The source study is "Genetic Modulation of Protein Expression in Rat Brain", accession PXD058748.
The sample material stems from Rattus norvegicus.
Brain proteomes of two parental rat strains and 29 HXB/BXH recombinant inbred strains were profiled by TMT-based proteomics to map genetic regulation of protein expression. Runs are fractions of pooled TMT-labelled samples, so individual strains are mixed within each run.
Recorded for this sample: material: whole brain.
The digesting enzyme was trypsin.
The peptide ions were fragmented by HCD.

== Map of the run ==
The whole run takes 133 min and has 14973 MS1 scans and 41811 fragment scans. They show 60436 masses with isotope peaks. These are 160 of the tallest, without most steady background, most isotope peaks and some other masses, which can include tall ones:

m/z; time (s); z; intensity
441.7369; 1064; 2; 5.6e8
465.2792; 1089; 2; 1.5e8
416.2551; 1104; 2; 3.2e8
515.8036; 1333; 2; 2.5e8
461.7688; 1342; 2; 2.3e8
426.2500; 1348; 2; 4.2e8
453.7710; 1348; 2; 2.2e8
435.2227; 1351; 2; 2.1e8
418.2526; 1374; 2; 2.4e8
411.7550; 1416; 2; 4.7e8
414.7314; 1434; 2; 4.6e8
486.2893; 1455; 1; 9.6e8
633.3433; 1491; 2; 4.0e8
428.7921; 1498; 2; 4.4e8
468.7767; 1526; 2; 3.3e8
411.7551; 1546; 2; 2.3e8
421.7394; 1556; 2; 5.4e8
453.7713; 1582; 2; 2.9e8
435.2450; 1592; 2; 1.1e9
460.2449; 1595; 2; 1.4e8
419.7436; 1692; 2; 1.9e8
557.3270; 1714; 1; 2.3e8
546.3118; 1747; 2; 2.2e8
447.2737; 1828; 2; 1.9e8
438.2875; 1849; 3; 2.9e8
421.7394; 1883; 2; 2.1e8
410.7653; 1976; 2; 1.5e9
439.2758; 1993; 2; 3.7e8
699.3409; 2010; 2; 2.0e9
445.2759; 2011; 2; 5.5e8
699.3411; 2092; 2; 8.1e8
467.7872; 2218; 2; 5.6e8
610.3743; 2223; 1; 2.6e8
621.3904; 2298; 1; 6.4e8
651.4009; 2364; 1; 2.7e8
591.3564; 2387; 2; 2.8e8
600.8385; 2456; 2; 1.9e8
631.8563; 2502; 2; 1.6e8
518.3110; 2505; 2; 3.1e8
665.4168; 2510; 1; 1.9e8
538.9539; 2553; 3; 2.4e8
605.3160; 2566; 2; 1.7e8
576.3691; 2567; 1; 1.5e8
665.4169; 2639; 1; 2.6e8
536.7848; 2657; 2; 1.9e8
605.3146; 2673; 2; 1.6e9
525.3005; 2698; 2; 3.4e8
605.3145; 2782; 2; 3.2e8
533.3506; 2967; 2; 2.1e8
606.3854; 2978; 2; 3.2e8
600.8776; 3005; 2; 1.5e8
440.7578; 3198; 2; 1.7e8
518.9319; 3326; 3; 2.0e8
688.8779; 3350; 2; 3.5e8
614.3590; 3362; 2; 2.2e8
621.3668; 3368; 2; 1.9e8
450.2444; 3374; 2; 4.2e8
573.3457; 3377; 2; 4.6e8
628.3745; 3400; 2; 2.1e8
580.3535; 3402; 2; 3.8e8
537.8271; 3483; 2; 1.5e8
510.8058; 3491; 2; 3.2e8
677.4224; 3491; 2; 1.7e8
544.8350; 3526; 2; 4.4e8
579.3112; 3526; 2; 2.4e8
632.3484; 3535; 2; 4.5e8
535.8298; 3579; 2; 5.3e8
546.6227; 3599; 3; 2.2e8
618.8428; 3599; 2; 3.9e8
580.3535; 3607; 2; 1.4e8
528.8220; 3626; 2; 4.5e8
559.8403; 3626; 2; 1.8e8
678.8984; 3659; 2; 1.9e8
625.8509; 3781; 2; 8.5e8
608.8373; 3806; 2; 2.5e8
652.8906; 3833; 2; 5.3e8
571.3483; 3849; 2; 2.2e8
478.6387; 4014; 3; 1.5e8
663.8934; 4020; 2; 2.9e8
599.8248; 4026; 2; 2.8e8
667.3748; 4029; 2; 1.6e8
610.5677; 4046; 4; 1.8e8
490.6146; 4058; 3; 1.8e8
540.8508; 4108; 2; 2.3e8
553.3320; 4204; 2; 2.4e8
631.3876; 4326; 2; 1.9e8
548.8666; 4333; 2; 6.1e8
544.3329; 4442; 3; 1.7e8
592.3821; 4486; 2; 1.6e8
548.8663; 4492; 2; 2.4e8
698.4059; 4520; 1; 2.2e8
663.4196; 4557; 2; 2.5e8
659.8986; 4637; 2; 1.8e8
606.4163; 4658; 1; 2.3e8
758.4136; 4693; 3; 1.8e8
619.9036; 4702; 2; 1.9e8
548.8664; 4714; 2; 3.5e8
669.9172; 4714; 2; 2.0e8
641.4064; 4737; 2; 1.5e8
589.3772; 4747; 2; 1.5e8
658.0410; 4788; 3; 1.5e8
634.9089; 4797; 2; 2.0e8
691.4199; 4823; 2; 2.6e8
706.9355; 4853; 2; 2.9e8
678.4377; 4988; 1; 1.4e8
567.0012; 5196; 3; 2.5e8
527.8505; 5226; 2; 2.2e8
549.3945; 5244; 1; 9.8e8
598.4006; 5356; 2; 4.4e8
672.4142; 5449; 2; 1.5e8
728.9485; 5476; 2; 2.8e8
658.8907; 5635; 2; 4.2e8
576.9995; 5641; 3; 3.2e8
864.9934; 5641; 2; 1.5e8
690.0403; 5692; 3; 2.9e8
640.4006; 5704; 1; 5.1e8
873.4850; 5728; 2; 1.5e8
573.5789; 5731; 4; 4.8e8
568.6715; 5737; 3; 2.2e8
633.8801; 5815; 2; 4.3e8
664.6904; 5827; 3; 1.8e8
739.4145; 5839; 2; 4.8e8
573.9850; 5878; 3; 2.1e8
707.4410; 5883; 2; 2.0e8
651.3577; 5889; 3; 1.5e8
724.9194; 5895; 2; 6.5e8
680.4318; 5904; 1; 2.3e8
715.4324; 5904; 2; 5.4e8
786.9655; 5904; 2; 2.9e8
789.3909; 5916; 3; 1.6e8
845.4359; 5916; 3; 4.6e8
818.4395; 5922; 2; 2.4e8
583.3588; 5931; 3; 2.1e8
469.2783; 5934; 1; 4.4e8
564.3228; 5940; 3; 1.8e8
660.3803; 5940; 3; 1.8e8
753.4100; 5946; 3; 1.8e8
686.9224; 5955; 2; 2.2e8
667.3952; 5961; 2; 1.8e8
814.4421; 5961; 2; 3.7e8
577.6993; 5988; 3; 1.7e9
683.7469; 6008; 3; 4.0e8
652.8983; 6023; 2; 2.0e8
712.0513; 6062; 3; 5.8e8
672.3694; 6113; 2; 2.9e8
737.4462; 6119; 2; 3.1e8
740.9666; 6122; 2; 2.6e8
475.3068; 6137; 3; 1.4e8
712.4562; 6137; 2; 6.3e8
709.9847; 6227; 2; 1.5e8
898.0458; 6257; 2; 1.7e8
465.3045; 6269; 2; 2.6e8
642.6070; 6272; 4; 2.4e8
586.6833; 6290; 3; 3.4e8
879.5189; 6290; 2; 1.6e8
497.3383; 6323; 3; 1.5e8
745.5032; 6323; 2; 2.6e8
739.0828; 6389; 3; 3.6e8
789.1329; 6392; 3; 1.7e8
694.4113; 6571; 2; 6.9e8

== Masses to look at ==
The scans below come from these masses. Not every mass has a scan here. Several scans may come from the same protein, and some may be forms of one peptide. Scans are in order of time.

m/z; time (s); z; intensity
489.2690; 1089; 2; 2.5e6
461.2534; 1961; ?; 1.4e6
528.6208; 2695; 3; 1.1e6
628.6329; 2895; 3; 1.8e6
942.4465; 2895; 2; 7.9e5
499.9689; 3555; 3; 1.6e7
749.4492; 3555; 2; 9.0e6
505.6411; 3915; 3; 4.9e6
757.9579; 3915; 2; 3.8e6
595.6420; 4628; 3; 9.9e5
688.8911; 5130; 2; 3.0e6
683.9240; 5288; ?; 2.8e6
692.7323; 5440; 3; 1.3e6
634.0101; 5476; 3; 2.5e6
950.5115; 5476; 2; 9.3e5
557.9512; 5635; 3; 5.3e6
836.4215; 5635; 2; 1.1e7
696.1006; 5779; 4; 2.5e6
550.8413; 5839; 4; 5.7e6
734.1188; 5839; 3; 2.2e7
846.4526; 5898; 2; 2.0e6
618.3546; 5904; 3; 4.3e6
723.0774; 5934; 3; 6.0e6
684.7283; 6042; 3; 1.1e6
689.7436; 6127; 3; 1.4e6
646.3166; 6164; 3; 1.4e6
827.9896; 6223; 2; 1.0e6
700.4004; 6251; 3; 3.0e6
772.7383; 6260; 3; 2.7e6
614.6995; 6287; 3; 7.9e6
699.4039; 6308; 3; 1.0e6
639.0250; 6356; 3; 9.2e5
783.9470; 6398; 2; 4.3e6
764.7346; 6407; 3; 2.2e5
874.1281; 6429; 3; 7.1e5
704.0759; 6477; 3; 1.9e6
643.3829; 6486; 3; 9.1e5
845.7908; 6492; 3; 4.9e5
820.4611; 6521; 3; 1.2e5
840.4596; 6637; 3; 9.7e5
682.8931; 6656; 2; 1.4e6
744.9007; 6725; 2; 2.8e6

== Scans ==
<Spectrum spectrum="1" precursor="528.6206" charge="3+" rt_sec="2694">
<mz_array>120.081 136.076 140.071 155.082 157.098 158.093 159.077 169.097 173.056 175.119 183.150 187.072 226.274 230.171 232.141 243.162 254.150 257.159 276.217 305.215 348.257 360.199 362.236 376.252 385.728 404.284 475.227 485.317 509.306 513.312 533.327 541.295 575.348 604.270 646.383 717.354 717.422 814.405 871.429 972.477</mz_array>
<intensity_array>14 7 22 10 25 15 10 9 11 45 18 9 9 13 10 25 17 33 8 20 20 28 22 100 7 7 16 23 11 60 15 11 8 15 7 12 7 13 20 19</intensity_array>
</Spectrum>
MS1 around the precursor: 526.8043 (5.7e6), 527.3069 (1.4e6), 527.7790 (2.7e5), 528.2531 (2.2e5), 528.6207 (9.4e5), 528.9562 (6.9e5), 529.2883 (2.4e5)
Call: (tmtpro)-AHVTGPIEDNAR (confident)
Source protein: Plexin-A3 (Plxna3, D3ZPX4)
Identified fragments:
155.082 internal GP
158.093 y1-NH3+
159.077 internal TG
175.119 y1+
257.159 b2++
305.215 tag ion
348.257 a1+
360.199 y3+
376.252 b1+
385.728 b5++
475.227 y4+
485.317 a2+
513.312 b2+
604.270 y5+
717.354 y6+
814.405 y7+
871.429 y8+
972.477 y9+

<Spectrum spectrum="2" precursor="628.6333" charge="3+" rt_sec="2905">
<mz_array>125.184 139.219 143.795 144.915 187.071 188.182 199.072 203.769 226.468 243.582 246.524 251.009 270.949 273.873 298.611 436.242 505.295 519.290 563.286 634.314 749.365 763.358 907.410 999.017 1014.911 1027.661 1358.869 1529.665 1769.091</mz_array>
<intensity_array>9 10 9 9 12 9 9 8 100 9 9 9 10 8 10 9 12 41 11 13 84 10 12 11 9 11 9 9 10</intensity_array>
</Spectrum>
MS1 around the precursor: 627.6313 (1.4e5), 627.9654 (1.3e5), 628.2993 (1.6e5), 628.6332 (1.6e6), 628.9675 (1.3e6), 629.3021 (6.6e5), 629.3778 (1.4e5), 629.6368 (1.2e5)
Call: (tmtpro)-AEEDVESGEDTGVSR (probable)
Source protein: Phosphoinositide phospholipase C (Plch2, A0A8I6GLE1)
Identified fragments:
505.295 b2+
519.290 y5+
634.314 y6+
749.365 b4+
763.358 y7+
907.410 y9+

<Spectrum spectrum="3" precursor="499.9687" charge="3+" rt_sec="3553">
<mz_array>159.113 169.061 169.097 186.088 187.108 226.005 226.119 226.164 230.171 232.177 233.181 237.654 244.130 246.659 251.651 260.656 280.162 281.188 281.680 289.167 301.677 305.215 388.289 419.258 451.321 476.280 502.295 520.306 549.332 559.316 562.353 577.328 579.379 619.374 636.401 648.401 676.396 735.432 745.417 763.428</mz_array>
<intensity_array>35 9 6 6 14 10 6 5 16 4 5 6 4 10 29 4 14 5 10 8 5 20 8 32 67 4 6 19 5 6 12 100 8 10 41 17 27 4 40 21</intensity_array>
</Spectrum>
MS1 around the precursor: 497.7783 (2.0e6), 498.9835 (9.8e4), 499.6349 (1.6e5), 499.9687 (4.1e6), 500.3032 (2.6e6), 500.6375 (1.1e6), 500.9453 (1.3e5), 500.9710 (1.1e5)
Call: (tmtpro)-NTGVSVGQK(tmtpro) (confident)
Source protein: Opioid-binding protein/cell adhesion molecule (Opcml, P32736)
Identified fragments:
159.113 internal VS-CO
169.097 internal VS-H2O
186.088 internal GQ
187.108 internal VS
226.119 internal GVS-H2O
226.164 y1++
244.130 internal GVS
281.680 y2-NH3++
305.215 tag ion
419.258 b1+
451.321 y1+
502.295 b2-H2O+
520.306 b2+
549.332 a3+
559.316 b3-H2O+
562.353 y2-NH3+
577.328 b3+
579.379 y2+
619.374 y3-NH3+
636.401 y3+
648.401 a4+
676.396 b4+
735.432 a5+
745.417 b5-H2O+
763.428 b5+

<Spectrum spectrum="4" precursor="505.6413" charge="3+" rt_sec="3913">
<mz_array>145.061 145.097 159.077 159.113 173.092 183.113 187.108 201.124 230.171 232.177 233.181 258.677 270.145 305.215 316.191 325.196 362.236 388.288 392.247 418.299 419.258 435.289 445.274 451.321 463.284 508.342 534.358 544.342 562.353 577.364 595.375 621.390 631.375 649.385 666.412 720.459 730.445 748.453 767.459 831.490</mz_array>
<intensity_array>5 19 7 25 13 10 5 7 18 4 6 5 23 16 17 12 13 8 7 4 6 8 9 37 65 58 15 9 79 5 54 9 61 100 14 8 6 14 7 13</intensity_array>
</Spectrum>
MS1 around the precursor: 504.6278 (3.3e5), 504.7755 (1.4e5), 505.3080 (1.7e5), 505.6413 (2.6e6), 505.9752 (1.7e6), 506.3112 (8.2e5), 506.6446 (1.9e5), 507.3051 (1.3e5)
Call: (tmtpro)-GTVSVTASGK(tmtpro) (confident)
Source protein: Plasminogen (Plg, Q01177)
Identified fragments:
145.061 internal SG
145.097 internal TA-CO
159.077 internal AS
159.113 internal VS-CO
173.092 internal TA
183.113 internal TV-H2O
187.108 internal VS
201.124 internal TV
305.215 tag ion
325.196 y4-NH3++
362.236 b1+
435.289 a2+
445.274 b2-H2O+
451.321 y1+
463.284 b2+
508.342 y2+
534.358 a3+
544.342 b3-H2O+
562.353 b3+
577.364 y3-H2O+
595.375 y3+
621.390 a4+
631.375 b4-H2O+
649.385 b4+
666.412 y4+
720.459 a5+
730.445 b5-H2O+
748.453 b5+
767.459 y5+
831.490 b6-H2O+

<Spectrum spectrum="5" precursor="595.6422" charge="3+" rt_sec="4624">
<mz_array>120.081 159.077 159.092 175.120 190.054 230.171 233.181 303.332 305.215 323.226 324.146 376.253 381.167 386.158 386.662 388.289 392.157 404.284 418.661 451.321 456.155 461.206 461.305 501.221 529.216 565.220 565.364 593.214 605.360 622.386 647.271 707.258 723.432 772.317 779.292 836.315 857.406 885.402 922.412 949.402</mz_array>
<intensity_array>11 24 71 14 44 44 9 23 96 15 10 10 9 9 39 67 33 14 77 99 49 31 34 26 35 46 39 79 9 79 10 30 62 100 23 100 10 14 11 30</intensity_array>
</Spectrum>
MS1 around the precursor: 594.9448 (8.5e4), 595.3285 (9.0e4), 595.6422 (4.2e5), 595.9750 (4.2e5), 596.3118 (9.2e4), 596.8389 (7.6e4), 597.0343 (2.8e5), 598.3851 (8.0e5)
Call: (ac)-M(ox)EHHWGLITGNK(tmtpro) (confident)
Source protein: Loss of heterozygosity, 11, chromosomal region 2, gene A homolog (Human), isoform CRA_a (Loh11cr2a, A6KUF6)
Identified fragments:
159.077 internal TG
159.092 immonium W
190.054 b1+
305.215 tag ion
324.146 internal HW
381.167 internal HWG
392.157 b3-CH4SO+
418.661 b6++
451.321 y1+
456.155 b3+
461.206 internal HHW
529.216 b4-CH4SO+
565.220 a4+
565.364 y2+
593.214 b4+
605.360 y3-NH3+
622.386 y3+
723.432 y4+
772.317 b6-CH4SO+
779.292 b5+
836.315 b6+
885.402 b7-CH4SO+
949.402 b7+

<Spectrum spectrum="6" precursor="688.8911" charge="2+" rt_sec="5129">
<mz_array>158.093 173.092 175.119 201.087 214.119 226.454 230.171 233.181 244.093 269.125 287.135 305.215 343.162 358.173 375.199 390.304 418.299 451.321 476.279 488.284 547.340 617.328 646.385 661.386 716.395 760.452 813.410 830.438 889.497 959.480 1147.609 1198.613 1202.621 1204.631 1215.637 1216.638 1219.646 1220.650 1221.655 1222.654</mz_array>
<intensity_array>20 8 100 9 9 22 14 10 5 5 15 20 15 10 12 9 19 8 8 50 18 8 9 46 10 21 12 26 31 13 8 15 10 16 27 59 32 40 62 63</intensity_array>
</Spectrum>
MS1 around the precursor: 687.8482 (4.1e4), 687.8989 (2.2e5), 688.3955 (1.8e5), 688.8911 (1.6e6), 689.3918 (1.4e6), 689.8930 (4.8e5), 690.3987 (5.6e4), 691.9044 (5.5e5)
Call: (tmtpro)-LENVELAER (confident)
Source protein: Taxilin alpha (Txlna, B2GV14)
Identified fragments:
158.093 y1-NH3+
173.092 internal AE-CO
175.119 y1+
201.087 internal AE
214.119 internal NV
244.093 internal EN
287.135 y2-NH3+
305.215 tag ion
343.162 internal ENV
358.173 y3-NH3+
375.199 y3+
390.304 a1+
418.299 b1+
488.284 y4+
547.340 b2+
617.328 y5+
661.386 b3+
716.395 y6+
760.452 b4+
813.410 y7-NH3+
830.438 y7+
889.497 b5+
959.480 y8+

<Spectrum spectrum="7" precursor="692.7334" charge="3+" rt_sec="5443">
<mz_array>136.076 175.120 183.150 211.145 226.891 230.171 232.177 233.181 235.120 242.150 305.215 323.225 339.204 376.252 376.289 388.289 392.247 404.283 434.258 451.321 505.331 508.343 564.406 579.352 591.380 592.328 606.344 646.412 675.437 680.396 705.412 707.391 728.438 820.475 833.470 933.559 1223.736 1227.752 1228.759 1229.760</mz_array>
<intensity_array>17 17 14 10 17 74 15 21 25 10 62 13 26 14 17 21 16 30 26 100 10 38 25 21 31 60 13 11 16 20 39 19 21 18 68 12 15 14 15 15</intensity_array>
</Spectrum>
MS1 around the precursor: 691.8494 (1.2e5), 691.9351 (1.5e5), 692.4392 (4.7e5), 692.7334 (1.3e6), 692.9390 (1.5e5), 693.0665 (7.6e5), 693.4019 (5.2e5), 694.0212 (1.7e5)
Call: (tmtpro)-ASEIQPLQLHM(ox)GK(tmtpro) (confident)
Source protein: Major facilitator superfamily domain-containing protein 6 (Mfsd6, A0A8I6ALE1)
Identified fragments:
305.215 tag ion
339.204 internal IQP
376.252 b1+
451.321 y1+
508.343 y2+
591.380 y3-CH4SO+
592.328 b3+
705.412 b4+
728.438 y4-CH4SO+
833.470 b5+

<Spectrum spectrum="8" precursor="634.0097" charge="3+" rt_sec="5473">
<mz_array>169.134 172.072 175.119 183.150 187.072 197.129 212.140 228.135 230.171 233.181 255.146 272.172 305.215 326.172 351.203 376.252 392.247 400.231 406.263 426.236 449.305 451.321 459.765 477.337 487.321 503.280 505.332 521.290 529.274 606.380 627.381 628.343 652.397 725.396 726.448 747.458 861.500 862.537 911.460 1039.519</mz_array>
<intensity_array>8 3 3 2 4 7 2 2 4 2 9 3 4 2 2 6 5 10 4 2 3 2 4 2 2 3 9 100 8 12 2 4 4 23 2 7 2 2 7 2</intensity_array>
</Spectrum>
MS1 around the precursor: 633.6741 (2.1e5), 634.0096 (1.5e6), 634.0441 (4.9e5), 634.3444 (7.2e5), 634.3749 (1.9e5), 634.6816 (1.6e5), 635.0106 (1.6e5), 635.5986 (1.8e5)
Call: (tmtpro)-SLELNGAGEPVEGAPR (confident)
Source protein: Striatin 4 (Strn4, A0A8I6AK86)
Identified fragments:
175.119 y1+
255.146 y2-NH3+
272.172 y2+
305.215 tag ion
326.172 internal EPV
392.247 b1+
400.231 y4+
477.337 a2+
487.321 b2-H2O+
505.332 b2+
529.274 y5+
606.380 a3+
628.343 y6+
725.396 y7+
747.458 b4+
861.500 b5+
911.460 y9+
1039.519 y11+

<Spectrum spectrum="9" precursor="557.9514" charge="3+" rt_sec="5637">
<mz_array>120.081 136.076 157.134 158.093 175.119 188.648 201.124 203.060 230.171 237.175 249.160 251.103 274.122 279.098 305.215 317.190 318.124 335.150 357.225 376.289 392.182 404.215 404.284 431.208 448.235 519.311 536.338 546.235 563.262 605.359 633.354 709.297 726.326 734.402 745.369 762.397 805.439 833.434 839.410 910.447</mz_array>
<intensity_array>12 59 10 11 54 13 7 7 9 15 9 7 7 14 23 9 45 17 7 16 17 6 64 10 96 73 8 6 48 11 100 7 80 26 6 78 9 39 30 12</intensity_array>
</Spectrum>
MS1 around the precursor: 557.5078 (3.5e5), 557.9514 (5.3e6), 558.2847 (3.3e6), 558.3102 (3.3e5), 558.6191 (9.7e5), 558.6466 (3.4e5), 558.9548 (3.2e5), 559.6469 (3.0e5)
Call: (tmtpro)-VDNEAIYDIC(cam)R (confident)
Source protein: Tubulin alpha-1C chain (Tuba1c, Q6AYZ1) (or a close relative)
Identified fragments:
136.076 immonium Y
158.093 y1-NH3+
175.119 y1+
251.103 internal YD-CO
274.122 internal IC(cam)
279.098 internal YD
305.215 tag ion
318.124 y2-NH3+
335.150 y2+
376.289 a1+
392.182 internal IYD
404.284 b1+
431.208 y3-NH3+
448.235 y3+
519.311 b2+
546.235 y4-NH3+
563.262 y4+
605.359 a3+
633.354 b3+
709.297 y5-NH3+
726.326 y5+
734.402 a4+
745.369 b4-NH3+
762.397 b4+
805.439 a5+
833.434 b5+
839.410 y6+
910.447 y7+

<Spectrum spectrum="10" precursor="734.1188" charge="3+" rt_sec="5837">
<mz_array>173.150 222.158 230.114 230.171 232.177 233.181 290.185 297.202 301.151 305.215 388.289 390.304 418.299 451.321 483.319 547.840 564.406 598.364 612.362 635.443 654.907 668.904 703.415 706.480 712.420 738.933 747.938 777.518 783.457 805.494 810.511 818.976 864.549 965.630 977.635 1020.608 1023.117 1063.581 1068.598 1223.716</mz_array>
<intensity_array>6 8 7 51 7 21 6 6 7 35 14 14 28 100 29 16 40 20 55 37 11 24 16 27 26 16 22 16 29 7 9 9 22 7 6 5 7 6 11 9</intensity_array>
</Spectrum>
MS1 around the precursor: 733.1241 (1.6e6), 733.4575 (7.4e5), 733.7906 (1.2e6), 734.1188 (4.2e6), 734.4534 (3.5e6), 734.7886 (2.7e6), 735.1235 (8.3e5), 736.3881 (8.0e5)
Call: (tmtpro)-LK(tmtpro)DEEISAAAIK(tmtpro) (confident)
Source protein: Rho-associated protein kinase 2 (Rock2, Q62868)
Identified fragments:
230.114 internal SAA
301.151 internal SAAA
305.215 tag ion
390.304 a1+
418.299 b1+
451.321 y1+
483.319 b3++
547.840 b4++
564.406 y2+
612.362 b5++
635.443 y3+
668.904 b6++
703.415 b7-H2O++
706.480 y4+
712.420 b7++
738.933 b8-H2O++
747.938 b8++
777.518 y5+
783.457 b9++
818.976 b10++
864.549 y6+
965.630 b3+
977.635 y7+
1223.716 b5+

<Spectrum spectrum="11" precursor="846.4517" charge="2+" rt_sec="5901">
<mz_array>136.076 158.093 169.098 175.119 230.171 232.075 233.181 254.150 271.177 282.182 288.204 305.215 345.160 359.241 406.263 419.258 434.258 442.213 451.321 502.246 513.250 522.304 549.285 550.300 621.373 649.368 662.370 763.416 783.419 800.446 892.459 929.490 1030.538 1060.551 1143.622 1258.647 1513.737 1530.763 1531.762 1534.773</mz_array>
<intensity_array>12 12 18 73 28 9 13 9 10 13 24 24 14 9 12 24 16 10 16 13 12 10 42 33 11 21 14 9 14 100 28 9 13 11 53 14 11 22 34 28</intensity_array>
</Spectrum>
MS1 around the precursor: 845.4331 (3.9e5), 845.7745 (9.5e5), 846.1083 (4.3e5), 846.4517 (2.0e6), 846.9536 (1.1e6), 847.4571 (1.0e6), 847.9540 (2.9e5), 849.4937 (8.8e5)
Call: (tmtpro)-EDITEPAIC(cam)ALR (confident)
Source protein: Catenin beta-1 (Ctnnb1, Q9WU82)
Identified fragments:
158.093 y1-NH3+
169.098 internal PA
175.119 y1+
232.075 internal C(cam)A
271.177 y2-NH3+
282.182 internal PAI
288.204 y2+
305.215 tag ion
345.160 internal AIC(cam)
359.241 y3+
406.263 a1+
434.258 b1+
442.213 internal PAIC(cam)
502.246 y4-NH3+
513.250 internal PAIC(cam)A
549.285 b2+
662.370 b3+
763.416 b4+
783.419 y7-NH3+
800.446 y7+
892.459 b5+
929.490 y8+
1030.538 y9+
1060.551 b7+
1143.622 y10+
1258.647 y11+

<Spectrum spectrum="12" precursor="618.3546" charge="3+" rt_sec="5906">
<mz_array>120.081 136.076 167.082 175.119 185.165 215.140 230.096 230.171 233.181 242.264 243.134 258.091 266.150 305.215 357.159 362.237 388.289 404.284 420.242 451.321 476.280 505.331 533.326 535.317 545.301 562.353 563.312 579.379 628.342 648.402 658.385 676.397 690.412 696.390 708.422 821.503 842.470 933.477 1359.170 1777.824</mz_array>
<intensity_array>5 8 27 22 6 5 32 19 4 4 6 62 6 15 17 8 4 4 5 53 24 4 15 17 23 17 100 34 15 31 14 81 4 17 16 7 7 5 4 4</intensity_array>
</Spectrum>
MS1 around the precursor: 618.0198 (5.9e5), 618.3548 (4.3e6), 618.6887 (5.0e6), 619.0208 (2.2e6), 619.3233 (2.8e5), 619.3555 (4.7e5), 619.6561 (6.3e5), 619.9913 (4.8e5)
Call: (tmtpro)-GNSLPC(cam)VLEQK(tmtpro) (confident)
Source protein: Dematin actin binding protein (Dmtn, A0A8I6AT61)
Identified fragments:
215.140 internal LE-CO
230.096 internal PC(cam)-CO
243.134 internal LE
258.091 internal PC(cam)
305.215 tag ion
357.159 internal PC(cam)V
362.237 b1+
451.321 y1+
476.280 b2+
535.317 a3+
545.301 b3-H2O+
562.353 y2-NH3+
563.312 b3+
579.379 y2+
648.402 a4+
658.385 b4-H2O+
676.397 b4+
690.412 y3-H2O+
708.422 y3+
821.503 y4+
933.477 b6+

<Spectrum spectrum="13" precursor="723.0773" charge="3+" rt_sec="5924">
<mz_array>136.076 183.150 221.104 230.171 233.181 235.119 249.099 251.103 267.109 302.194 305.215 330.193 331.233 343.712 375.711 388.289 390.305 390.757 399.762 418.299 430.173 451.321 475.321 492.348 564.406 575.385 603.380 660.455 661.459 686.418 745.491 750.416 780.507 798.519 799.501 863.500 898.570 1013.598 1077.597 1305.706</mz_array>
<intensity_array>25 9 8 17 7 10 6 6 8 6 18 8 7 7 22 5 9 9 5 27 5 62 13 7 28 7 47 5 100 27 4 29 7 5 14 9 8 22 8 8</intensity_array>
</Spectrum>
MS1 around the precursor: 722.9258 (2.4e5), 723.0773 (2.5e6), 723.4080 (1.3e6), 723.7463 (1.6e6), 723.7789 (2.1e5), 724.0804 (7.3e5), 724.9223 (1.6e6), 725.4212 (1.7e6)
Call: (tmtpro)-LGQM(ox)IVDYEHPLK(tmtpro) (confident)
Source protein: Nck-associated protein 1 (Nckap1, P55161)
Identified fragments:
136.076 immonium Y
235.119 internal HP
249.099 internal EH-H2O
267.109 internal EH
305.215 tag ion
331.233 y3++
390.305 a1+
399.762 y4++
418.299 b1+
430.173 internal YEH
451.321 y1+
475.321 b2+
564.406 y2+
575.385 a3+
603.380 b3+
661.459 y3+
686.418 b4-CH4SO+
750.416 b4+
780.507 y4-H2O+
798.519 y4+
799.501 b5-CH4SO+
863.500 b5+
898.570 b6-CH4SO+
1013.598 b7-CH4SO+
1077.597 b7+
1305.706 b9-CH4SO+

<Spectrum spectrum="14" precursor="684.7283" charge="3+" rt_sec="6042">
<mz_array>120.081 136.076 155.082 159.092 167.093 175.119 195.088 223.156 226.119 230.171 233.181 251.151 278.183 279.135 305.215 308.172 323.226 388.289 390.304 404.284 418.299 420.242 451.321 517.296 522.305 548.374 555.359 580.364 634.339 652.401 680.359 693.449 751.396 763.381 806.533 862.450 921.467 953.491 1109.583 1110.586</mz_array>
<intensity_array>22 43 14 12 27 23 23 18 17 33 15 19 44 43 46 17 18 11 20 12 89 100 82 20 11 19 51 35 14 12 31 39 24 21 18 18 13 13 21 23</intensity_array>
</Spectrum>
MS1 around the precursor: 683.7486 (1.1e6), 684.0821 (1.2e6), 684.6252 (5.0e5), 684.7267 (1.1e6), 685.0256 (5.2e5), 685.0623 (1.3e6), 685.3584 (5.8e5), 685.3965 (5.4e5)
Call: (tmtpro)-DPYATSLGHLIEK(tmtpro) (confident)
Source protein: TOM1-like protein 1 (Tom1l1, F1LM81)
Identified fragments:
136.076 immonium Y
305.215 tag ion
308.172 internal LGH
420.242 b1+
451.321 y1+
517.296 b2+
580.364 y2+
680.359 b3+
693.449 y3+
751.396 b4+
806.533 y4+
921.467 b6-H2O+
1109.583 b8+
1110.586 b8+ isotope

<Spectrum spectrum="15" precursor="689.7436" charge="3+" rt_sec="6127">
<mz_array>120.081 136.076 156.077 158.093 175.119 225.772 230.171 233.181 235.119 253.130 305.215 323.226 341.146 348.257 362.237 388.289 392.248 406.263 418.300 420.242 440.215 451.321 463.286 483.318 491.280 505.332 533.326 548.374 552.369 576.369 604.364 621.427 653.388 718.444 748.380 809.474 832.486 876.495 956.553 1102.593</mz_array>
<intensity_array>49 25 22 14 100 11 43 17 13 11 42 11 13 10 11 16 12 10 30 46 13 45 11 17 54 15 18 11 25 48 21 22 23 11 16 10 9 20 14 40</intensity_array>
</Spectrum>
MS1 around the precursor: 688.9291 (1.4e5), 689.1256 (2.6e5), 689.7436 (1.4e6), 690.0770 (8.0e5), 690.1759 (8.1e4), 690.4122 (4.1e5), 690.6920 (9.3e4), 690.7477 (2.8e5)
Call: (tmtpro)-DIK(tmtpro)PENVLLFDR (confident)
Source protein: Serine/threonine-protein kinase SBK1 (Sbk1, Q9Z335)
Identified fragments:
120.081 immonium F
158.093 y1-NH3+
175.119 y1+
305.215 tag ion
341.146 internal PEN
392.248 a1+
420.242 b1+
440.215 internal PENV
483.318 b3++
505.332 a2+
533.326 b2+
653.388 b6++
876.495 y7+
1102.593 y9+

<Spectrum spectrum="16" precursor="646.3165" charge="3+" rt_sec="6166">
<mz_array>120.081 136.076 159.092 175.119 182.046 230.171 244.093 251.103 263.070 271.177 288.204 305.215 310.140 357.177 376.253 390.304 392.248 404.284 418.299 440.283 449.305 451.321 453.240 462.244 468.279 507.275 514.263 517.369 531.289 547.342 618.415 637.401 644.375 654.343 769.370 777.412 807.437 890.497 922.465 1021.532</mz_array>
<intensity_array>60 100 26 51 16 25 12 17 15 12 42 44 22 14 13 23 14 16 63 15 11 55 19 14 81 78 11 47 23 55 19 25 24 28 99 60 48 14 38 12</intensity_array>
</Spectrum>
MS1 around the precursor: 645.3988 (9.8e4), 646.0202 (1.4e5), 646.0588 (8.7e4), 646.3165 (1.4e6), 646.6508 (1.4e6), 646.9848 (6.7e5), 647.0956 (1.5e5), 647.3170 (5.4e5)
Call: (tmtpro)-SDFDM(ox)VDYLNELR (confident)
Source protein: Importin subunit beta-1 (Kpnb1, P52296)
Identified fragments:
120.081 immonium F
136.076 immonium Y
175.119 y1+
244.093 internal NE
263.070 internal DM(ox)
271.177 y2-NH3+
288.204 y2+
305.215 tag ion
357.177 internal LNE
392.248 b1+
507.275 b2+
514.263 y4-NH3+
531.289 y4+
644.375 y5+
654.343 b3+
769.370 b4+
807.437 y6+
922.465 y7+
1021.532 y8+

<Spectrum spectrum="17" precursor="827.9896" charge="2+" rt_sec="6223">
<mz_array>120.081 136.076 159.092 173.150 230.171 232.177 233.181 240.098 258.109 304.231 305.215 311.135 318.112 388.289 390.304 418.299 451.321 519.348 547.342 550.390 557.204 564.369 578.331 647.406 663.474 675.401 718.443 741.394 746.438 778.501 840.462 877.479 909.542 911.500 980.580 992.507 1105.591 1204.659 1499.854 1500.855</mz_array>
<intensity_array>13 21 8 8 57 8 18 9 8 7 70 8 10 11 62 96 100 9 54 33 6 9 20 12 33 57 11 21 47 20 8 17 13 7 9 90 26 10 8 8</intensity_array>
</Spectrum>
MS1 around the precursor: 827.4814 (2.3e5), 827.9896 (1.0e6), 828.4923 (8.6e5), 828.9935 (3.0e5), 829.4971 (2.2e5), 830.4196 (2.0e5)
Call: (tmtpro)-IEQAMDLVK(tmtpro) (confident)
Source protein: TSC22 domain family protein 4 (Tsc22d4, Q3B8N7) (or a close relative)
Identified fragments:
240.098 internal EQ-H2O
258.109 internal EQ
305.215 tag ion
318.112 internal AMD
390.304 a1+
418.299 b1+
451.321 y1+
519.348 a2+
547.342 b2+
550.390 y2+
647.406 a3+
663.474 y3+
675.401 b3+
718.443 a4+
746.438 b4+
778.501 y4+
877.479 b5+
909.542 y5+
980.580 y6+
992.507 b6+
1105.591 b7+
1204.659 b8+

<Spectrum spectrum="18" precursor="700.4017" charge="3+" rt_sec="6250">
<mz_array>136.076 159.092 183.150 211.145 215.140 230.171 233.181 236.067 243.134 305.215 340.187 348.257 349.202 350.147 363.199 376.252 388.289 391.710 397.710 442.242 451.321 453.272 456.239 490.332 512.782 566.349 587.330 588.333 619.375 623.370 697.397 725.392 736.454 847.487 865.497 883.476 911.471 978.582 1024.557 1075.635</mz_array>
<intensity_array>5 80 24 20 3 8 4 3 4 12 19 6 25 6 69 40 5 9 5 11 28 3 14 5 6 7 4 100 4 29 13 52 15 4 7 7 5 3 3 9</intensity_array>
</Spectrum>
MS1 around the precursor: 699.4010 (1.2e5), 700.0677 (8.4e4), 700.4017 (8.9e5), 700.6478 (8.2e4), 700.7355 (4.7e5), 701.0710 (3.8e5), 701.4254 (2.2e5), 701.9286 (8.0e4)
Call: (tmtpro)-APDHWLPLEIGDK(tmtpro) (confident)
Source protein: Lipoyl amidotransferase LIPT1, mitochondrial (Lipt1, A0A8I5ZRJ8)
Identified fragments:
159.092 immonium W
183.150 internal LP-CO
211.145 internal LP
215.140 internal LE-CO
243.134 internal LE
305.215 tag ion
340.187 internal PLE
348.257 a1+
350.147 internal PDH
363.199 b4++
376.252 b1+
451.321 y1+
453.272 internal LPLE
456.239 b5++
512.782 b6++
566.349 y2+
588.333 b3+
623.370 y3+
697.397 a4+
725.392 b4+
736.454 y4+
847.487 y5-H2O+
865.497 y5+
883.476 a5+
911.471 b5+
978.582 y6+
1024.557 b6+
1075.635 y7+

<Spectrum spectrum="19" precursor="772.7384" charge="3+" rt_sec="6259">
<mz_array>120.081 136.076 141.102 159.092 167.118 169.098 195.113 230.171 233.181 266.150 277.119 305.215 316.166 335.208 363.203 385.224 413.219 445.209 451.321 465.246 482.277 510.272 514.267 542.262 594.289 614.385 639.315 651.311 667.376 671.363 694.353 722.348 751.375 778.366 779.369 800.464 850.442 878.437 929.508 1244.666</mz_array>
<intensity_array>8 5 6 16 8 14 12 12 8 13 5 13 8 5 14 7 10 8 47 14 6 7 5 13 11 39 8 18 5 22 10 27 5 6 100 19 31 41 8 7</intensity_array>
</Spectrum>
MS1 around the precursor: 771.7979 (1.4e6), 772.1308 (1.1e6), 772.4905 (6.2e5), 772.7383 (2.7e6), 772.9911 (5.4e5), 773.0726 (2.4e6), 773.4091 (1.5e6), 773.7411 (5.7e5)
Call: (tmtpro)-C(cam)EGAGVPPPAFEWYK(tmtpro) (confident)
Source protein: Neuronal growth regulator 1 (Negr1, Q9Z0J8)
Identified fragments:
120.081 immonium F
136.076 immonium Y
141.102 internal PA-CO
159.092 immonium W
167.118 internal PP-CO
169.098 internal PA
195.113 internal PP
266.150 internal PPA
277.119 internal FE
305.215 tag ion
316.166 internal PAF
363.203 internal PPPA
413.219 internal PPAF
445.209 internal PAFE
451.321 y1+
465.246 b1+
510.272 internal PPPAF
542.262 internal PPAFE
594.289 b2+
614.385 y2+
639.315 internal PPPAFE
651.311 b3+
671.363 y8++
694.353 a4+
722.348 b4+
751.375 a5+
779.369 b5+
800.464 y3+
850.442 a6+
878.437 b6+
929.508 y4+
1244.666 y7+

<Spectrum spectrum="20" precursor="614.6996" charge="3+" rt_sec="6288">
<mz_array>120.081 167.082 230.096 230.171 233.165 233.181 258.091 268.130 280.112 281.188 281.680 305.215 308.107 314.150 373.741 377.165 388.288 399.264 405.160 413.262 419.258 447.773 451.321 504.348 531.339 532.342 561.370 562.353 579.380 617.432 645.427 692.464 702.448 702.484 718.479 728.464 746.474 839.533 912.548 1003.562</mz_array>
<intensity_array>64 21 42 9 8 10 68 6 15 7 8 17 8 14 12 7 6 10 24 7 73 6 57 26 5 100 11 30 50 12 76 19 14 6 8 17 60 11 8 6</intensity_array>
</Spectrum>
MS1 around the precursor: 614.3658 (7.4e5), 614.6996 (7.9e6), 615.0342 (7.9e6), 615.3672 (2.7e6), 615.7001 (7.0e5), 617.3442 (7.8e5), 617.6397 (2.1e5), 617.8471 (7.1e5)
Call: (tmtpro)-NLLTPC(cam)FIQK(tmtpro) (confident)
Source protein: Beta-hexosaminidase subunit beta (Hexb, Q6AXR4)
Identified fragments:
120.081 immonium F
230.096 internal PC(cam)-CO
258.091 internal PC(cam)
280.112 internal C(cam)F-CO
281.680 y2-NH3++
305.215 tag ion
308.107 internal C(cam)F
405.160 internal PC(cam)F
419.258 b1+
451.321 y1+
504.348 a2+
532.342 b2+
561.370 y2-H2O+
562.353 y2-NH3+
579.380 y2+
617.432 a3+
645.427 b3+
692.464 y3+
718.479 a4+
728.464 b4-H2O+
746.474 b4+
839.533 y4+
1003.562 b6+

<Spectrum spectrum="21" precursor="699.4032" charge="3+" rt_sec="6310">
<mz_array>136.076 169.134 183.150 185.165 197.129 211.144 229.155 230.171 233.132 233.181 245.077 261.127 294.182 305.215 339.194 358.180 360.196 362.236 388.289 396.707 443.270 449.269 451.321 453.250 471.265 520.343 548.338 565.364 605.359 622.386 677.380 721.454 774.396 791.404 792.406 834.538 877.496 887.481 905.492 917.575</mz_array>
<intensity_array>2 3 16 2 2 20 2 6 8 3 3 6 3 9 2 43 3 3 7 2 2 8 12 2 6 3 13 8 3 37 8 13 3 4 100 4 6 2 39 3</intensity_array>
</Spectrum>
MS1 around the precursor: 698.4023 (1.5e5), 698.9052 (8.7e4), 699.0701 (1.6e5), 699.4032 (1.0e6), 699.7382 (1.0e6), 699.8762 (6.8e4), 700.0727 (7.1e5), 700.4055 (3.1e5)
Call: (tmtpro)-GSVEDIPIM(ox)LVGNK(tmtpro) (confident)
Source protein: DIRAS family GTPase 1 (Diras1, D4A304)
Identified fragments:
183.150 internal IP-CO
211.144 internal IP
233.132 internal IM(ox)-CO
245.077 internal ED
261.127 internal IM(ox)
305.215 tag ion
358.180 internal PIM(ox)
360.196 internal M(ox)LV
362.236 b1+
449.269 b2+
451.321 y1+
471.265 internal IPIM(ox)
520.343 a3+
548.338 b3+
565.364 y2+
605.359 y3-NH3+
622.386 y3+
677.380 b4+
721.454 y4+
774.396 b5-H2O+
792.406 b5+
834.538 y5+
877.496 a6+
887.481 b6-H2O+
905.492 b6+
917.575 y6-CH4SO+

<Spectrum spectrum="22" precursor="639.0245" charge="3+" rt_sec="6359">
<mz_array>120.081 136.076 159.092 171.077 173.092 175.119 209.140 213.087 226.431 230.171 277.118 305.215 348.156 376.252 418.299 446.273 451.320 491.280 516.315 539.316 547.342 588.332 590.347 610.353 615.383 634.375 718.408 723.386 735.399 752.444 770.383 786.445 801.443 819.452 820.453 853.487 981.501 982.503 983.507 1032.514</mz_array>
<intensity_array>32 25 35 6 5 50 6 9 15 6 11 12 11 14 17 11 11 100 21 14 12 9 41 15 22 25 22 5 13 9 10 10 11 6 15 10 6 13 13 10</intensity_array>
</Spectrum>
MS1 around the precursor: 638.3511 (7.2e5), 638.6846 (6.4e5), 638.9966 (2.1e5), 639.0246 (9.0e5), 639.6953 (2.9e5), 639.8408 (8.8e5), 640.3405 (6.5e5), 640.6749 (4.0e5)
Call: (tmtpro)-IESWLETHVVLER (confident)
Source protein: (E3-independent) E2 ubiquitin-conjugating enzyme (Ube2o, A0A8I6A0W6)
Identified fragments:
159.092 immonium W
175.119 y1+
305.215 tag ion
418.299 b1+
516.315 y4+
547.342 b2+
615.383 y5+
634.375 b3+
752.444 y6+
820.453 b4+
853.487 y7+

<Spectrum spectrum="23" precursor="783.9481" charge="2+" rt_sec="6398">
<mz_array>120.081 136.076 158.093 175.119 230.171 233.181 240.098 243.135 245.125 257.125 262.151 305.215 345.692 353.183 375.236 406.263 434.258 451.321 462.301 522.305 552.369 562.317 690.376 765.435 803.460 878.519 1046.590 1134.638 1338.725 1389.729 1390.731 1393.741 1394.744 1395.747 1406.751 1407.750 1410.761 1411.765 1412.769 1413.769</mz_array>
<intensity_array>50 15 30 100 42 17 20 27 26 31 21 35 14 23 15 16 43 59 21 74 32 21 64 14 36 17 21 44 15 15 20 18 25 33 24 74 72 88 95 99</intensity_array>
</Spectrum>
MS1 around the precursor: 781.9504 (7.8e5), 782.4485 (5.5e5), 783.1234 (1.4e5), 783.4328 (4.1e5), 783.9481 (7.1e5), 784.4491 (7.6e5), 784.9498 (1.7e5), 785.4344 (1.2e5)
Call: (tmtpro)-EQQLLEFLSR (confident)
Source protein: Tetratricopeptide repeat protein 5 (Ttc5, Q5BK48)
Identified fragments:
120.081 immonium F
158.093 y1-NH3+
175.119 y1+
245.125 y2-NH3+
262.151 y2+
305.215 tag ion
375.236 y3+
406.263 a1+
434.258 b1+
522.305 y4+
562.317 b2+
690.376 b3+
803.460 b4+

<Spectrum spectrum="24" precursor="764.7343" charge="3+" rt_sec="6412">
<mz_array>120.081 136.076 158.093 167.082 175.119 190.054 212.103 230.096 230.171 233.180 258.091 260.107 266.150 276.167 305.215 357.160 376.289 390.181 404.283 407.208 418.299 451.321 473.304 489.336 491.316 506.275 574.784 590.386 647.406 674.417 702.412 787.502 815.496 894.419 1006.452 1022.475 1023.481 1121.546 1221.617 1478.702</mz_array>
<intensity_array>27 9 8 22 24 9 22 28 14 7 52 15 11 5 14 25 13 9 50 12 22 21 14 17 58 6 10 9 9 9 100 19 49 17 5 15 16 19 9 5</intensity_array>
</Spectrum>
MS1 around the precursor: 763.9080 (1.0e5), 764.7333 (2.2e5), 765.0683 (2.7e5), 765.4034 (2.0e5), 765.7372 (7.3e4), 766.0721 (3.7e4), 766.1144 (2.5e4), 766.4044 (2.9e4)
Call: (tmtpro)-VSPNLPC(cam)VVQEGAMVMTR (confident)
Source protein: Pyrroline-5-carboxylate reductase 3 (Pycr3, A0A8I5Y6S6)
Identified fragments:
158.093 y1-NH3+
175.119 y1+
212.103 internal PN
230.096 internal PC(cam)-CO
258.091 internal PC(cam)
260.107 internal C(cam)V
276.167 y2+
305.215 tag ion
357.160 internal PC(cam)V
376.289 a1+
390.181 y3-NH3+
404.283 b1+
407.208 y3+
473.304 b2-H2O+
491.316 b2+
506.275 y4+
674.417 a4+
702.412 b4+
787.502 a5+
815.496 b5+
894.419 y8+
1022.475 y9+
1023.481 y9+ isotope
1121.546 y10+

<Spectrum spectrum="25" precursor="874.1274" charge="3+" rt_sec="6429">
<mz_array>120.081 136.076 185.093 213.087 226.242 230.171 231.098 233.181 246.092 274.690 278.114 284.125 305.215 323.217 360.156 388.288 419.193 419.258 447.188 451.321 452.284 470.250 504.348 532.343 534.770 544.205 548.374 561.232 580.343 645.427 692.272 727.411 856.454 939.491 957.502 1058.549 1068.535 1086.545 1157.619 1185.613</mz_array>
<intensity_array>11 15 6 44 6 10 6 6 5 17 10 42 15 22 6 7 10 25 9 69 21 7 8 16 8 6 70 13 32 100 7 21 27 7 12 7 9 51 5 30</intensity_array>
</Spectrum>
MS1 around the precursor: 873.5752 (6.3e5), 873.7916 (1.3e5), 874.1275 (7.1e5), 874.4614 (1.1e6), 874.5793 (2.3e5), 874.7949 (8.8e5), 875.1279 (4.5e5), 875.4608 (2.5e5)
Call: (tmtpro)-FQFETEVPDAYNMVPPK(tmtpro) (confident)
Source protein: NEDD8-conjugating enzyme UBE2F (Ube2f, Q5U203)
Identified fragments:
120.081 immonium F
136.076 immonium Y
185.093 internal PD-CO
213.087 internal PD
231.098 internal ET
246.092 internal NM
274.690 y2++
278.114 internal YN
284.125 internal PDA
305.215 tag ion
323.217 y3++
447.188 internal PDAY
451.321 y1+
452.284 b1+
548.374 y2+
561.232 internal PDAYN
580.343 b2+
645.427 y3+
692.272 internal PDAYNM
727.411 b3+
856.454 b4+
939.491 b5-H2O+
957.502 b5+
1058.549 a6+
1068.535 b6-H2O+
1086.545 b6+
1157.619 a7+
1185.613 b7+

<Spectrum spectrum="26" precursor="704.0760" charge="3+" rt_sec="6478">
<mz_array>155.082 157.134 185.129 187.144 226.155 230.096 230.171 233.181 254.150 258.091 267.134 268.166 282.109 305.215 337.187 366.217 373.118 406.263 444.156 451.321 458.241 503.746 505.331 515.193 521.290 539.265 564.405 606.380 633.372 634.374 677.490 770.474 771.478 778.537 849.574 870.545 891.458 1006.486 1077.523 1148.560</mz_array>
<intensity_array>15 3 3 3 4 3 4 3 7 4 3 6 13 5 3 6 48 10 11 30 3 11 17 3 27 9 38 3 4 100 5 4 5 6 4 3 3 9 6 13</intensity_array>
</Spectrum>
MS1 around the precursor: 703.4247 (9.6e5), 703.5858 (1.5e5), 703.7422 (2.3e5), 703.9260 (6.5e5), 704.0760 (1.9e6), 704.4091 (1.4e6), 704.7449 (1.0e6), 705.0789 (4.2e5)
Call: (tmtpro)-TDLPC(cam)DAAIATILK(tmtpro) (confident)
Source protein: NAC alpha domain containing (Nacad, A0ABK0L8A8)
Identified fragments:
157.134 internal AI-CO
185.129 internal AI
230.096 internal PC(cam)-CO
258.091 internal PC(cam)
305.215 tag ion
373.118 internal PC(cam)D
406.263 b1+
444.156 internal PC(cam)DA
451.321 y1+
515.193 internal PC(cam)DAA
521.290 b2+
564.405 y2+
606.380 a3+
634.374 b3+
677.490 y3+
778.537 y4+
849.574 y5+
891.458 b5+
1006.486 b6+
1077.523 b7+
1148.560 b8+

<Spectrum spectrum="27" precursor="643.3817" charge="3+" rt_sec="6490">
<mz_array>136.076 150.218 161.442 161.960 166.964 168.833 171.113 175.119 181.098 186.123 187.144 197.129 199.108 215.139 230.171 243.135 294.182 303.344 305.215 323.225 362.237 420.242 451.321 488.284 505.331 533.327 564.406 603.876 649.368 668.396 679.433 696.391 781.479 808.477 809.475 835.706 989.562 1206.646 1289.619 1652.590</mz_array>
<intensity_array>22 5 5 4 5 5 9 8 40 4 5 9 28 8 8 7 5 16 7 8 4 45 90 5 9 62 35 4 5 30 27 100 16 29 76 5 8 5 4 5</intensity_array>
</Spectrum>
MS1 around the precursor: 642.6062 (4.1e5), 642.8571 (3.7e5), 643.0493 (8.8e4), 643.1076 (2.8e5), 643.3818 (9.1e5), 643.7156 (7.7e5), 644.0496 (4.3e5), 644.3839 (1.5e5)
Call: (tmtpro)-DLYLPTIEDIK(tmtpro) (confident)
Source protein: HECT domain E3 ubiquitin protein ligase 4 (Hectd4, A0A8I5ZZM0)
Identified fragments:
136.076 immonium Y
171.113 internal PT-CO
181.098 internal PT-H2O
187.144 internal TI-CO
197.129 internal TI-H2O
199.108 internal PT
215.139 internal TI
243.135 internal IE
305.215 tag ion
420.242 b1+
451.321 y1+
505.331 a2+
533.327 b2+
564.406 y2+
668.396 a3+
679.433 y3+
696.391 b3+
781.479 a4+
808.477 y4+
809.475 b4+
989.562 b6-H2O+

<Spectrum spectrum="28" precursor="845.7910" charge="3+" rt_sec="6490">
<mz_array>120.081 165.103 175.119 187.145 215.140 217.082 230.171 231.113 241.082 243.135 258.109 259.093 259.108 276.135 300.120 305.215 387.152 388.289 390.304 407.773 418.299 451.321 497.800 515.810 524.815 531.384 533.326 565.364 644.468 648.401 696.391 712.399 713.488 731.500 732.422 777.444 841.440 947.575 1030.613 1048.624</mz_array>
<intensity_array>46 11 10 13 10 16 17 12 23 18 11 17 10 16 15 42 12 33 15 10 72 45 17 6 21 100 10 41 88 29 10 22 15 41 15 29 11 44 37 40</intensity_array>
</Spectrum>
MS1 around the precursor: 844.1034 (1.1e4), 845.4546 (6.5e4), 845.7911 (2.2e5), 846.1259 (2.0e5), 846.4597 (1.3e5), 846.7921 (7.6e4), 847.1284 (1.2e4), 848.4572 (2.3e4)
Call: (tmtpro)-LILSTDTLEEFQEM(ox)NK(tmtpro) (confident)
Source protein: Ubiquinol-cytochrome-c reductase complex assembly factor 2 (Uqcc2, B5DFN3)
Identified fragments:
120.081 immonium F
187.145 internal TL-CO
215.140 internal TL
217.082 internal TD
241.082 internal EE-H2O
243.135 internal LE
258.109 internal QE
259.093 internal EE
276.135 internal FQ
305.215 tag ion
390.304 a1+
418.299 b1+
451.321 y1+
531.384 b2+
565.364 y2+
644.468 b3+
648.401 y3-CH4SO+
712.399 y3+
713.488 b4-H2O+
731.500 b4+
777.444 y4-CH4SO+
841.440 y4+
947.575 b6+
1030.613 b7-H2O+
1048.624 b7+

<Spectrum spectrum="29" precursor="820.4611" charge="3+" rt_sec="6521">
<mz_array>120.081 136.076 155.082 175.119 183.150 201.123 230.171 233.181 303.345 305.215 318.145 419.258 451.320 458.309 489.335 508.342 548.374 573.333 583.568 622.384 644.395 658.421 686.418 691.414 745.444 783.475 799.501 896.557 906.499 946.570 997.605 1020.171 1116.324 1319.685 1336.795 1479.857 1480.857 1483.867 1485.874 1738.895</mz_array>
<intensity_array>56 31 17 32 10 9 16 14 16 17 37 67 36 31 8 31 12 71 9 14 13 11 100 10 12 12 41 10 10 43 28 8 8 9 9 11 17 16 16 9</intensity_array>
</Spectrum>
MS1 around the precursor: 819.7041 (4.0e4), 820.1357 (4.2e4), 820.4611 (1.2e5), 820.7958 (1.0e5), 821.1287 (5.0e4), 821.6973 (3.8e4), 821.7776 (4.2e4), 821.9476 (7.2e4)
Call: (tmtpro)-NPGIIFIPGYLSNM(ox)NGK(tmtpro) (confident)
Source protein: Palmitoyl-protein thioesterase ABHD10, mitochondrial (Abhd10, Q5I0K5)
Identified fragments:
120.081 immonium F
136.076 immonium Y
155.082 internal PG
201.123 internal LS
305.215 tag ion
318.145 internal PGY
419.258 b1+
451.320 y1+
508.342 y2+
573.333 b3+
622.384 y3+
658.421 a4+
686.418 b4+
799.501 b5+
906.499 y6-CH4SO+
946.570 b6+

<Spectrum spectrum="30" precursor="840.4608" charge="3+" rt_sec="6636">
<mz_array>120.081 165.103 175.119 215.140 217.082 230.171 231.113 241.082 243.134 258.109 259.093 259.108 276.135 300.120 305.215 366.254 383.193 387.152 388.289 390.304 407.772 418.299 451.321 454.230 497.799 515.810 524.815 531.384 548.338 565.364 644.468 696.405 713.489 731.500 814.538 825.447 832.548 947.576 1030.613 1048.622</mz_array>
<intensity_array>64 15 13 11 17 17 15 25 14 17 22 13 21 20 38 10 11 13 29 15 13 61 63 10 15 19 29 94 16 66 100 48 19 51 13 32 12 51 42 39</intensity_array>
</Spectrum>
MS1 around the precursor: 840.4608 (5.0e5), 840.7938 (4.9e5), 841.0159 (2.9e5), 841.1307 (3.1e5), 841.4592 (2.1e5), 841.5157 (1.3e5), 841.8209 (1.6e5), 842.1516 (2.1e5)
Compared with scan 28, the neutral mass is about 15.99 Da lighter. Shared peaks include scan 28's b1+, b2+, b3+, b4+, b6+, b7+, y1+ and y2+. Shifted by that mass: scan 28's y3+ to 696.405, y4+ to 825.447.
Call: (tmtpro)-LILSTDTLEEFQEMNK(tmtpro) (confident)
Source protein: Ubiquinol-cytochrome-c reductase complex assembly factor 2 (Uqcc2, B5DFN3)
Identified fragments:
120.081 immonium F
215.140 internal TL
217.082 internal TD
241.082 internal EE-H2O
243.134 internal LE
258.109 internal QE
259.093 internal EE
276.135 internal FQ
305.215 tag ion
390.304 a1+
418.299 b1+
451.321 y1+
531.384 b2+
548.338 y2-NH3+
565.364 y2+
644.468 b3+
696.405 y3+
713.489 b4-H2O+
731.500 b4+
814.538 b5-H2O+
825.447 y4+
832.548 b5+
947.576 b6+
1030.613 b7-H2O+
1048.622 b7+

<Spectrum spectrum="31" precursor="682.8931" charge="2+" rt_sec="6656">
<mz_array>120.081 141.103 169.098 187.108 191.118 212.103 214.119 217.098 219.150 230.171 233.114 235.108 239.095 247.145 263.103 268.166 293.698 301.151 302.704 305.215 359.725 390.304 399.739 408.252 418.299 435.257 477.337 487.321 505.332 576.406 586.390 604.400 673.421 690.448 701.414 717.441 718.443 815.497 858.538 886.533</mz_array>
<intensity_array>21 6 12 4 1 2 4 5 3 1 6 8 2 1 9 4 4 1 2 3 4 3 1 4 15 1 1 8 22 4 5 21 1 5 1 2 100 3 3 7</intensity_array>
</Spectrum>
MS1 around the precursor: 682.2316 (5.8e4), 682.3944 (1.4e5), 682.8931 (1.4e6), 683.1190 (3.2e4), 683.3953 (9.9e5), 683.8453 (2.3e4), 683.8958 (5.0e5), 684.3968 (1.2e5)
Call: (tmtpro)-LSVNPAVFDV (confident)
Source protein: Loss of heterozygosity, 11, chromosomal region 2, gene A homolog (Human), isoform CRA_a (Loh11cr2a, A6KUF6)
Identified fragments:
120.081 immonium F
141.103 internal PA-CO
169.098 internal PA
187.108 internal SV
212.103 internal NP
214.119 internal VN
219.150 internal VF-CO
233.114 y2+
235.108 internal FD-CO
247.145 internal VF
263.103 internal FD
268.166 internal PAV
301.151 internal SVN
305.215 tag ion
390.304 a1+
418.299 b1+
477.337 a2+
487.321 b2-H2O+
505.332 b2+
576.406 a3+
586.390 b3-H2O+
604.400 b3+
690.448 a4+
701.414 b4-NH3+
718.443 b4+
815.497 b5+
858.538 a6+
886.533 b6+

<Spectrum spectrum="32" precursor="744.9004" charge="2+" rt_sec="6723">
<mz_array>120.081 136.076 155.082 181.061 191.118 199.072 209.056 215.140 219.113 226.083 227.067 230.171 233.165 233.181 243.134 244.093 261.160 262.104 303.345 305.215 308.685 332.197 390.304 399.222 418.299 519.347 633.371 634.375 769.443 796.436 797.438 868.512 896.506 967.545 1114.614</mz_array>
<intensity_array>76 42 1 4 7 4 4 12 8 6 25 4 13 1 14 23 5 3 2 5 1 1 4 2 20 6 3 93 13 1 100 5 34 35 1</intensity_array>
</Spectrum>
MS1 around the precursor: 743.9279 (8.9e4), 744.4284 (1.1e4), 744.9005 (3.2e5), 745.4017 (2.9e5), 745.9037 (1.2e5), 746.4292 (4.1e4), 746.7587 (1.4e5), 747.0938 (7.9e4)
Call: (tmtpro)-LTDYVAFLEN (confident)
Source protein: COP9 signalosome complex subunit 8 (Cops8, Q6P4Z9)
Identified fragments:
120.081 immonium F
136.076 immonium Y
191.118 internal AF-CO
215.140 internal LE-CO
219.113 internal AF
233.165 internal FL-CO
243.134 internal LE
244.093 y2-H2O+
261.160 internal FL
262.104 y2+
305.215 tag ion
332.197 internal AFL
390.304 a1+
418.299 b1+
519.347 b2+
634.375 b3+
769.443 a4+
797.438 b4+
868.512 a5+
896.506 b5+
967.545 b6+
1114.614 b7+

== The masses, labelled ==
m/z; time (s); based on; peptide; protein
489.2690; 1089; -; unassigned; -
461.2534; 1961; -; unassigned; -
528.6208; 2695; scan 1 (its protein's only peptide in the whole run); (tmtpro)-AHVTGPIEDNAR; Plxna3 (rests on one peptide)
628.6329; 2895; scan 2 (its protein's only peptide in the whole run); (tmtpro)-AEEDVESGEDTGVSR; Plch2 (rests on one peptide)
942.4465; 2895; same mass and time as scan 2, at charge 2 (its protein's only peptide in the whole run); (tmtpro)-AEEDVESGEDTGVSR; Plch2 (rests on one peptide)
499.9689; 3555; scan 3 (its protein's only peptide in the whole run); (tmtpro)-NTGVSVGQK(tmtpro); Opcml (rests on one peptide)
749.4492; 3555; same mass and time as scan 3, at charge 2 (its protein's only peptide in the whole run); (tmtpro)-NTGVSVGQK(tmtpro); Opcml (rests on one peptide)
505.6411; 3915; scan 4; (tmtpro)-GTVSVTASGK(tmtpro); Plg
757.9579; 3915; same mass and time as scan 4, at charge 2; (tmtpro)-GTVSVTASGK(tmtpro); Plg
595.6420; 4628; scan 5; (ac)-M(ox)EHHWGLITGNK(tmtpro); Loh11cr2a
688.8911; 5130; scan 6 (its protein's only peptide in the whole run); (tmtpro)-LENVELAER; Txlna (rests on one peptide)
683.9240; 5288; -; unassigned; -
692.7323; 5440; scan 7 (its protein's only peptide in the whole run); (tmtpro)-ASEIQPLQLHM(ox)GK(tmtpro); Mfsd6 (rests on one peptide)
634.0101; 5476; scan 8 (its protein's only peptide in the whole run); (tmtpro)-SLELNGAGEPVEGAPR; Strn4 (rests on one peptide)
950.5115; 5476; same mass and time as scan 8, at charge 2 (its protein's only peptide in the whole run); (tmtpro)-SLELNGAGEPVEGAPR; Strn4 (rests on one peptide)
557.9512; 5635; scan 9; (tmtpro)-VDNEAIYDIC(cam)R; Tuba1c (or a close relative)
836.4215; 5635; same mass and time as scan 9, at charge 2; (tmtpro)-VDNEAIYDIC(cam)R; Tuba1c (or a close relative)
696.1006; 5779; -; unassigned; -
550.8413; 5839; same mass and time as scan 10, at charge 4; (tmtpro)-LK(tmtpro)DEEISAAAIK(tmtpro); Rock2
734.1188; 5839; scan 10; (tmtpro)-LK(tmtpro)DEEISAAAIK(tmtpro); Rock2
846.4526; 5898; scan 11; (tmtpro)-EDITEPAIC(cam)ALR; Ctnnb1
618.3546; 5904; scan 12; (tmtpro)-GNSLPC(cam)VLEQK(tmtpro); Dmtn
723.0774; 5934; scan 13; (tmtpro)-LGQM(ox)IVDYEHPLK(tmtpro); Nckap1
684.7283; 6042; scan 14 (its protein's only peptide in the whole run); (tmtpro)-DPYATSLGHLIEK(tmtpro); Tom1l1 (rests on one peptide)
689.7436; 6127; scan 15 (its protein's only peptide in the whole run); (tmtpro)-DIK(tmtpro)PENVLLFDR; Sbk1 (rests on one peptide)
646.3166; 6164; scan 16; (tmtpro)-SDFDM(ox)VDYLNELR; Kpnb1
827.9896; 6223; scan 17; (tmtpro)-IEQAMDLVK(tmtpro); Tsc22d4 (or a close relative)
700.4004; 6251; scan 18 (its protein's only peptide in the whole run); (tmtpro)-APDHWLPLEIGDK(tmtpro); Lipt1 (rests on one peptide)
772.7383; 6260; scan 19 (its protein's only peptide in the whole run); (tmtpro)-C(cam)EGAGVPPPAFEWYK(tmtpro); Negr1 (rests on one peptide)
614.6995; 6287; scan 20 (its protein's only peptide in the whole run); (tmtpro)-NLLTPC(cam)FIQK(tmtpro); Hexb (rests on one peptide)
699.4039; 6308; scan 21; (tmtpro)-GSVEDIPIM(ox)LVGNK(tmtpro); Diras1
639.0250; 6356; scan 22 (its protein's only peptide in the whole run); (tmtpro)-IESWLETHVVLER; Ube2o (rests on one peptide)
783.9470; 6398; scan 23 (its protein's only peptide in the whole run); (tmtpro)-EQQLLEFLSR; Ttc5 (rests on one peptide)
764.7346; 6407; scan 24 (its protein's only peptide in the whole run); (tmtpro)-VSPNLPC(cam)VVQEGAMVMTR; Pycr3 (rests on one peptide)
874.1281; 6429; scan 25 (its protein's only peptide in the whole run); (tmtpro)-FQFETEVPDAYNMVPPK(tmtpro); Ube2f (rests on one peptide)
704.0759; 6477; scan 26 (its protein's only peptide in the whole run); (tmtpro)-TDLPC(cam)DAAIATILK(tmtpro); Nacad (rests on one peptide)
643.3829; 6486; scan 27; (tmtpro)-DLYLPTIEDIK(tmtpro); Hectd4
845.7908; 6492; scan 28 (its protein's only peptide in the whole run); (tmtpro)-LILSTDTLEEFQEM(ox)NK(tmtpro); Uqcc2 (rests on one peptide)
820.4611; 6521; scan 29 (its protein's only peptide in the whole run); (tmtpro)-NPGIIFIPGYLSNM(ox)NGK(tmtpro); Abhd10 (rests on one peptide)
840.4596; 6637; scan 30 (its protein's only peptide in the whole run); (tmtpro)-LILSTDTLEEFQEMNK(tmtpro); Uqcc2 (rests on one peptide)
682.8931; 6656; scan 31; (tmtpro)-LSVNPAVFDV; Loh11cr2a
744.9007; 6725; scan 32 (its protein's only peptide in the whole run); (tmtpro)-LTDYVAFLEN; Cops8 (rests on one peptide)

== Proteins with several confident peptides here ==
- Scans 5 and 31: 2 peptides of Loss of heterozygosity, 11, chromosomal region 2, gene A homolog (Human), isoform CRA_a (Loh11cr2a, A6KUF6). These scans cover residues 1-12 and 709-718 of its 718 residues.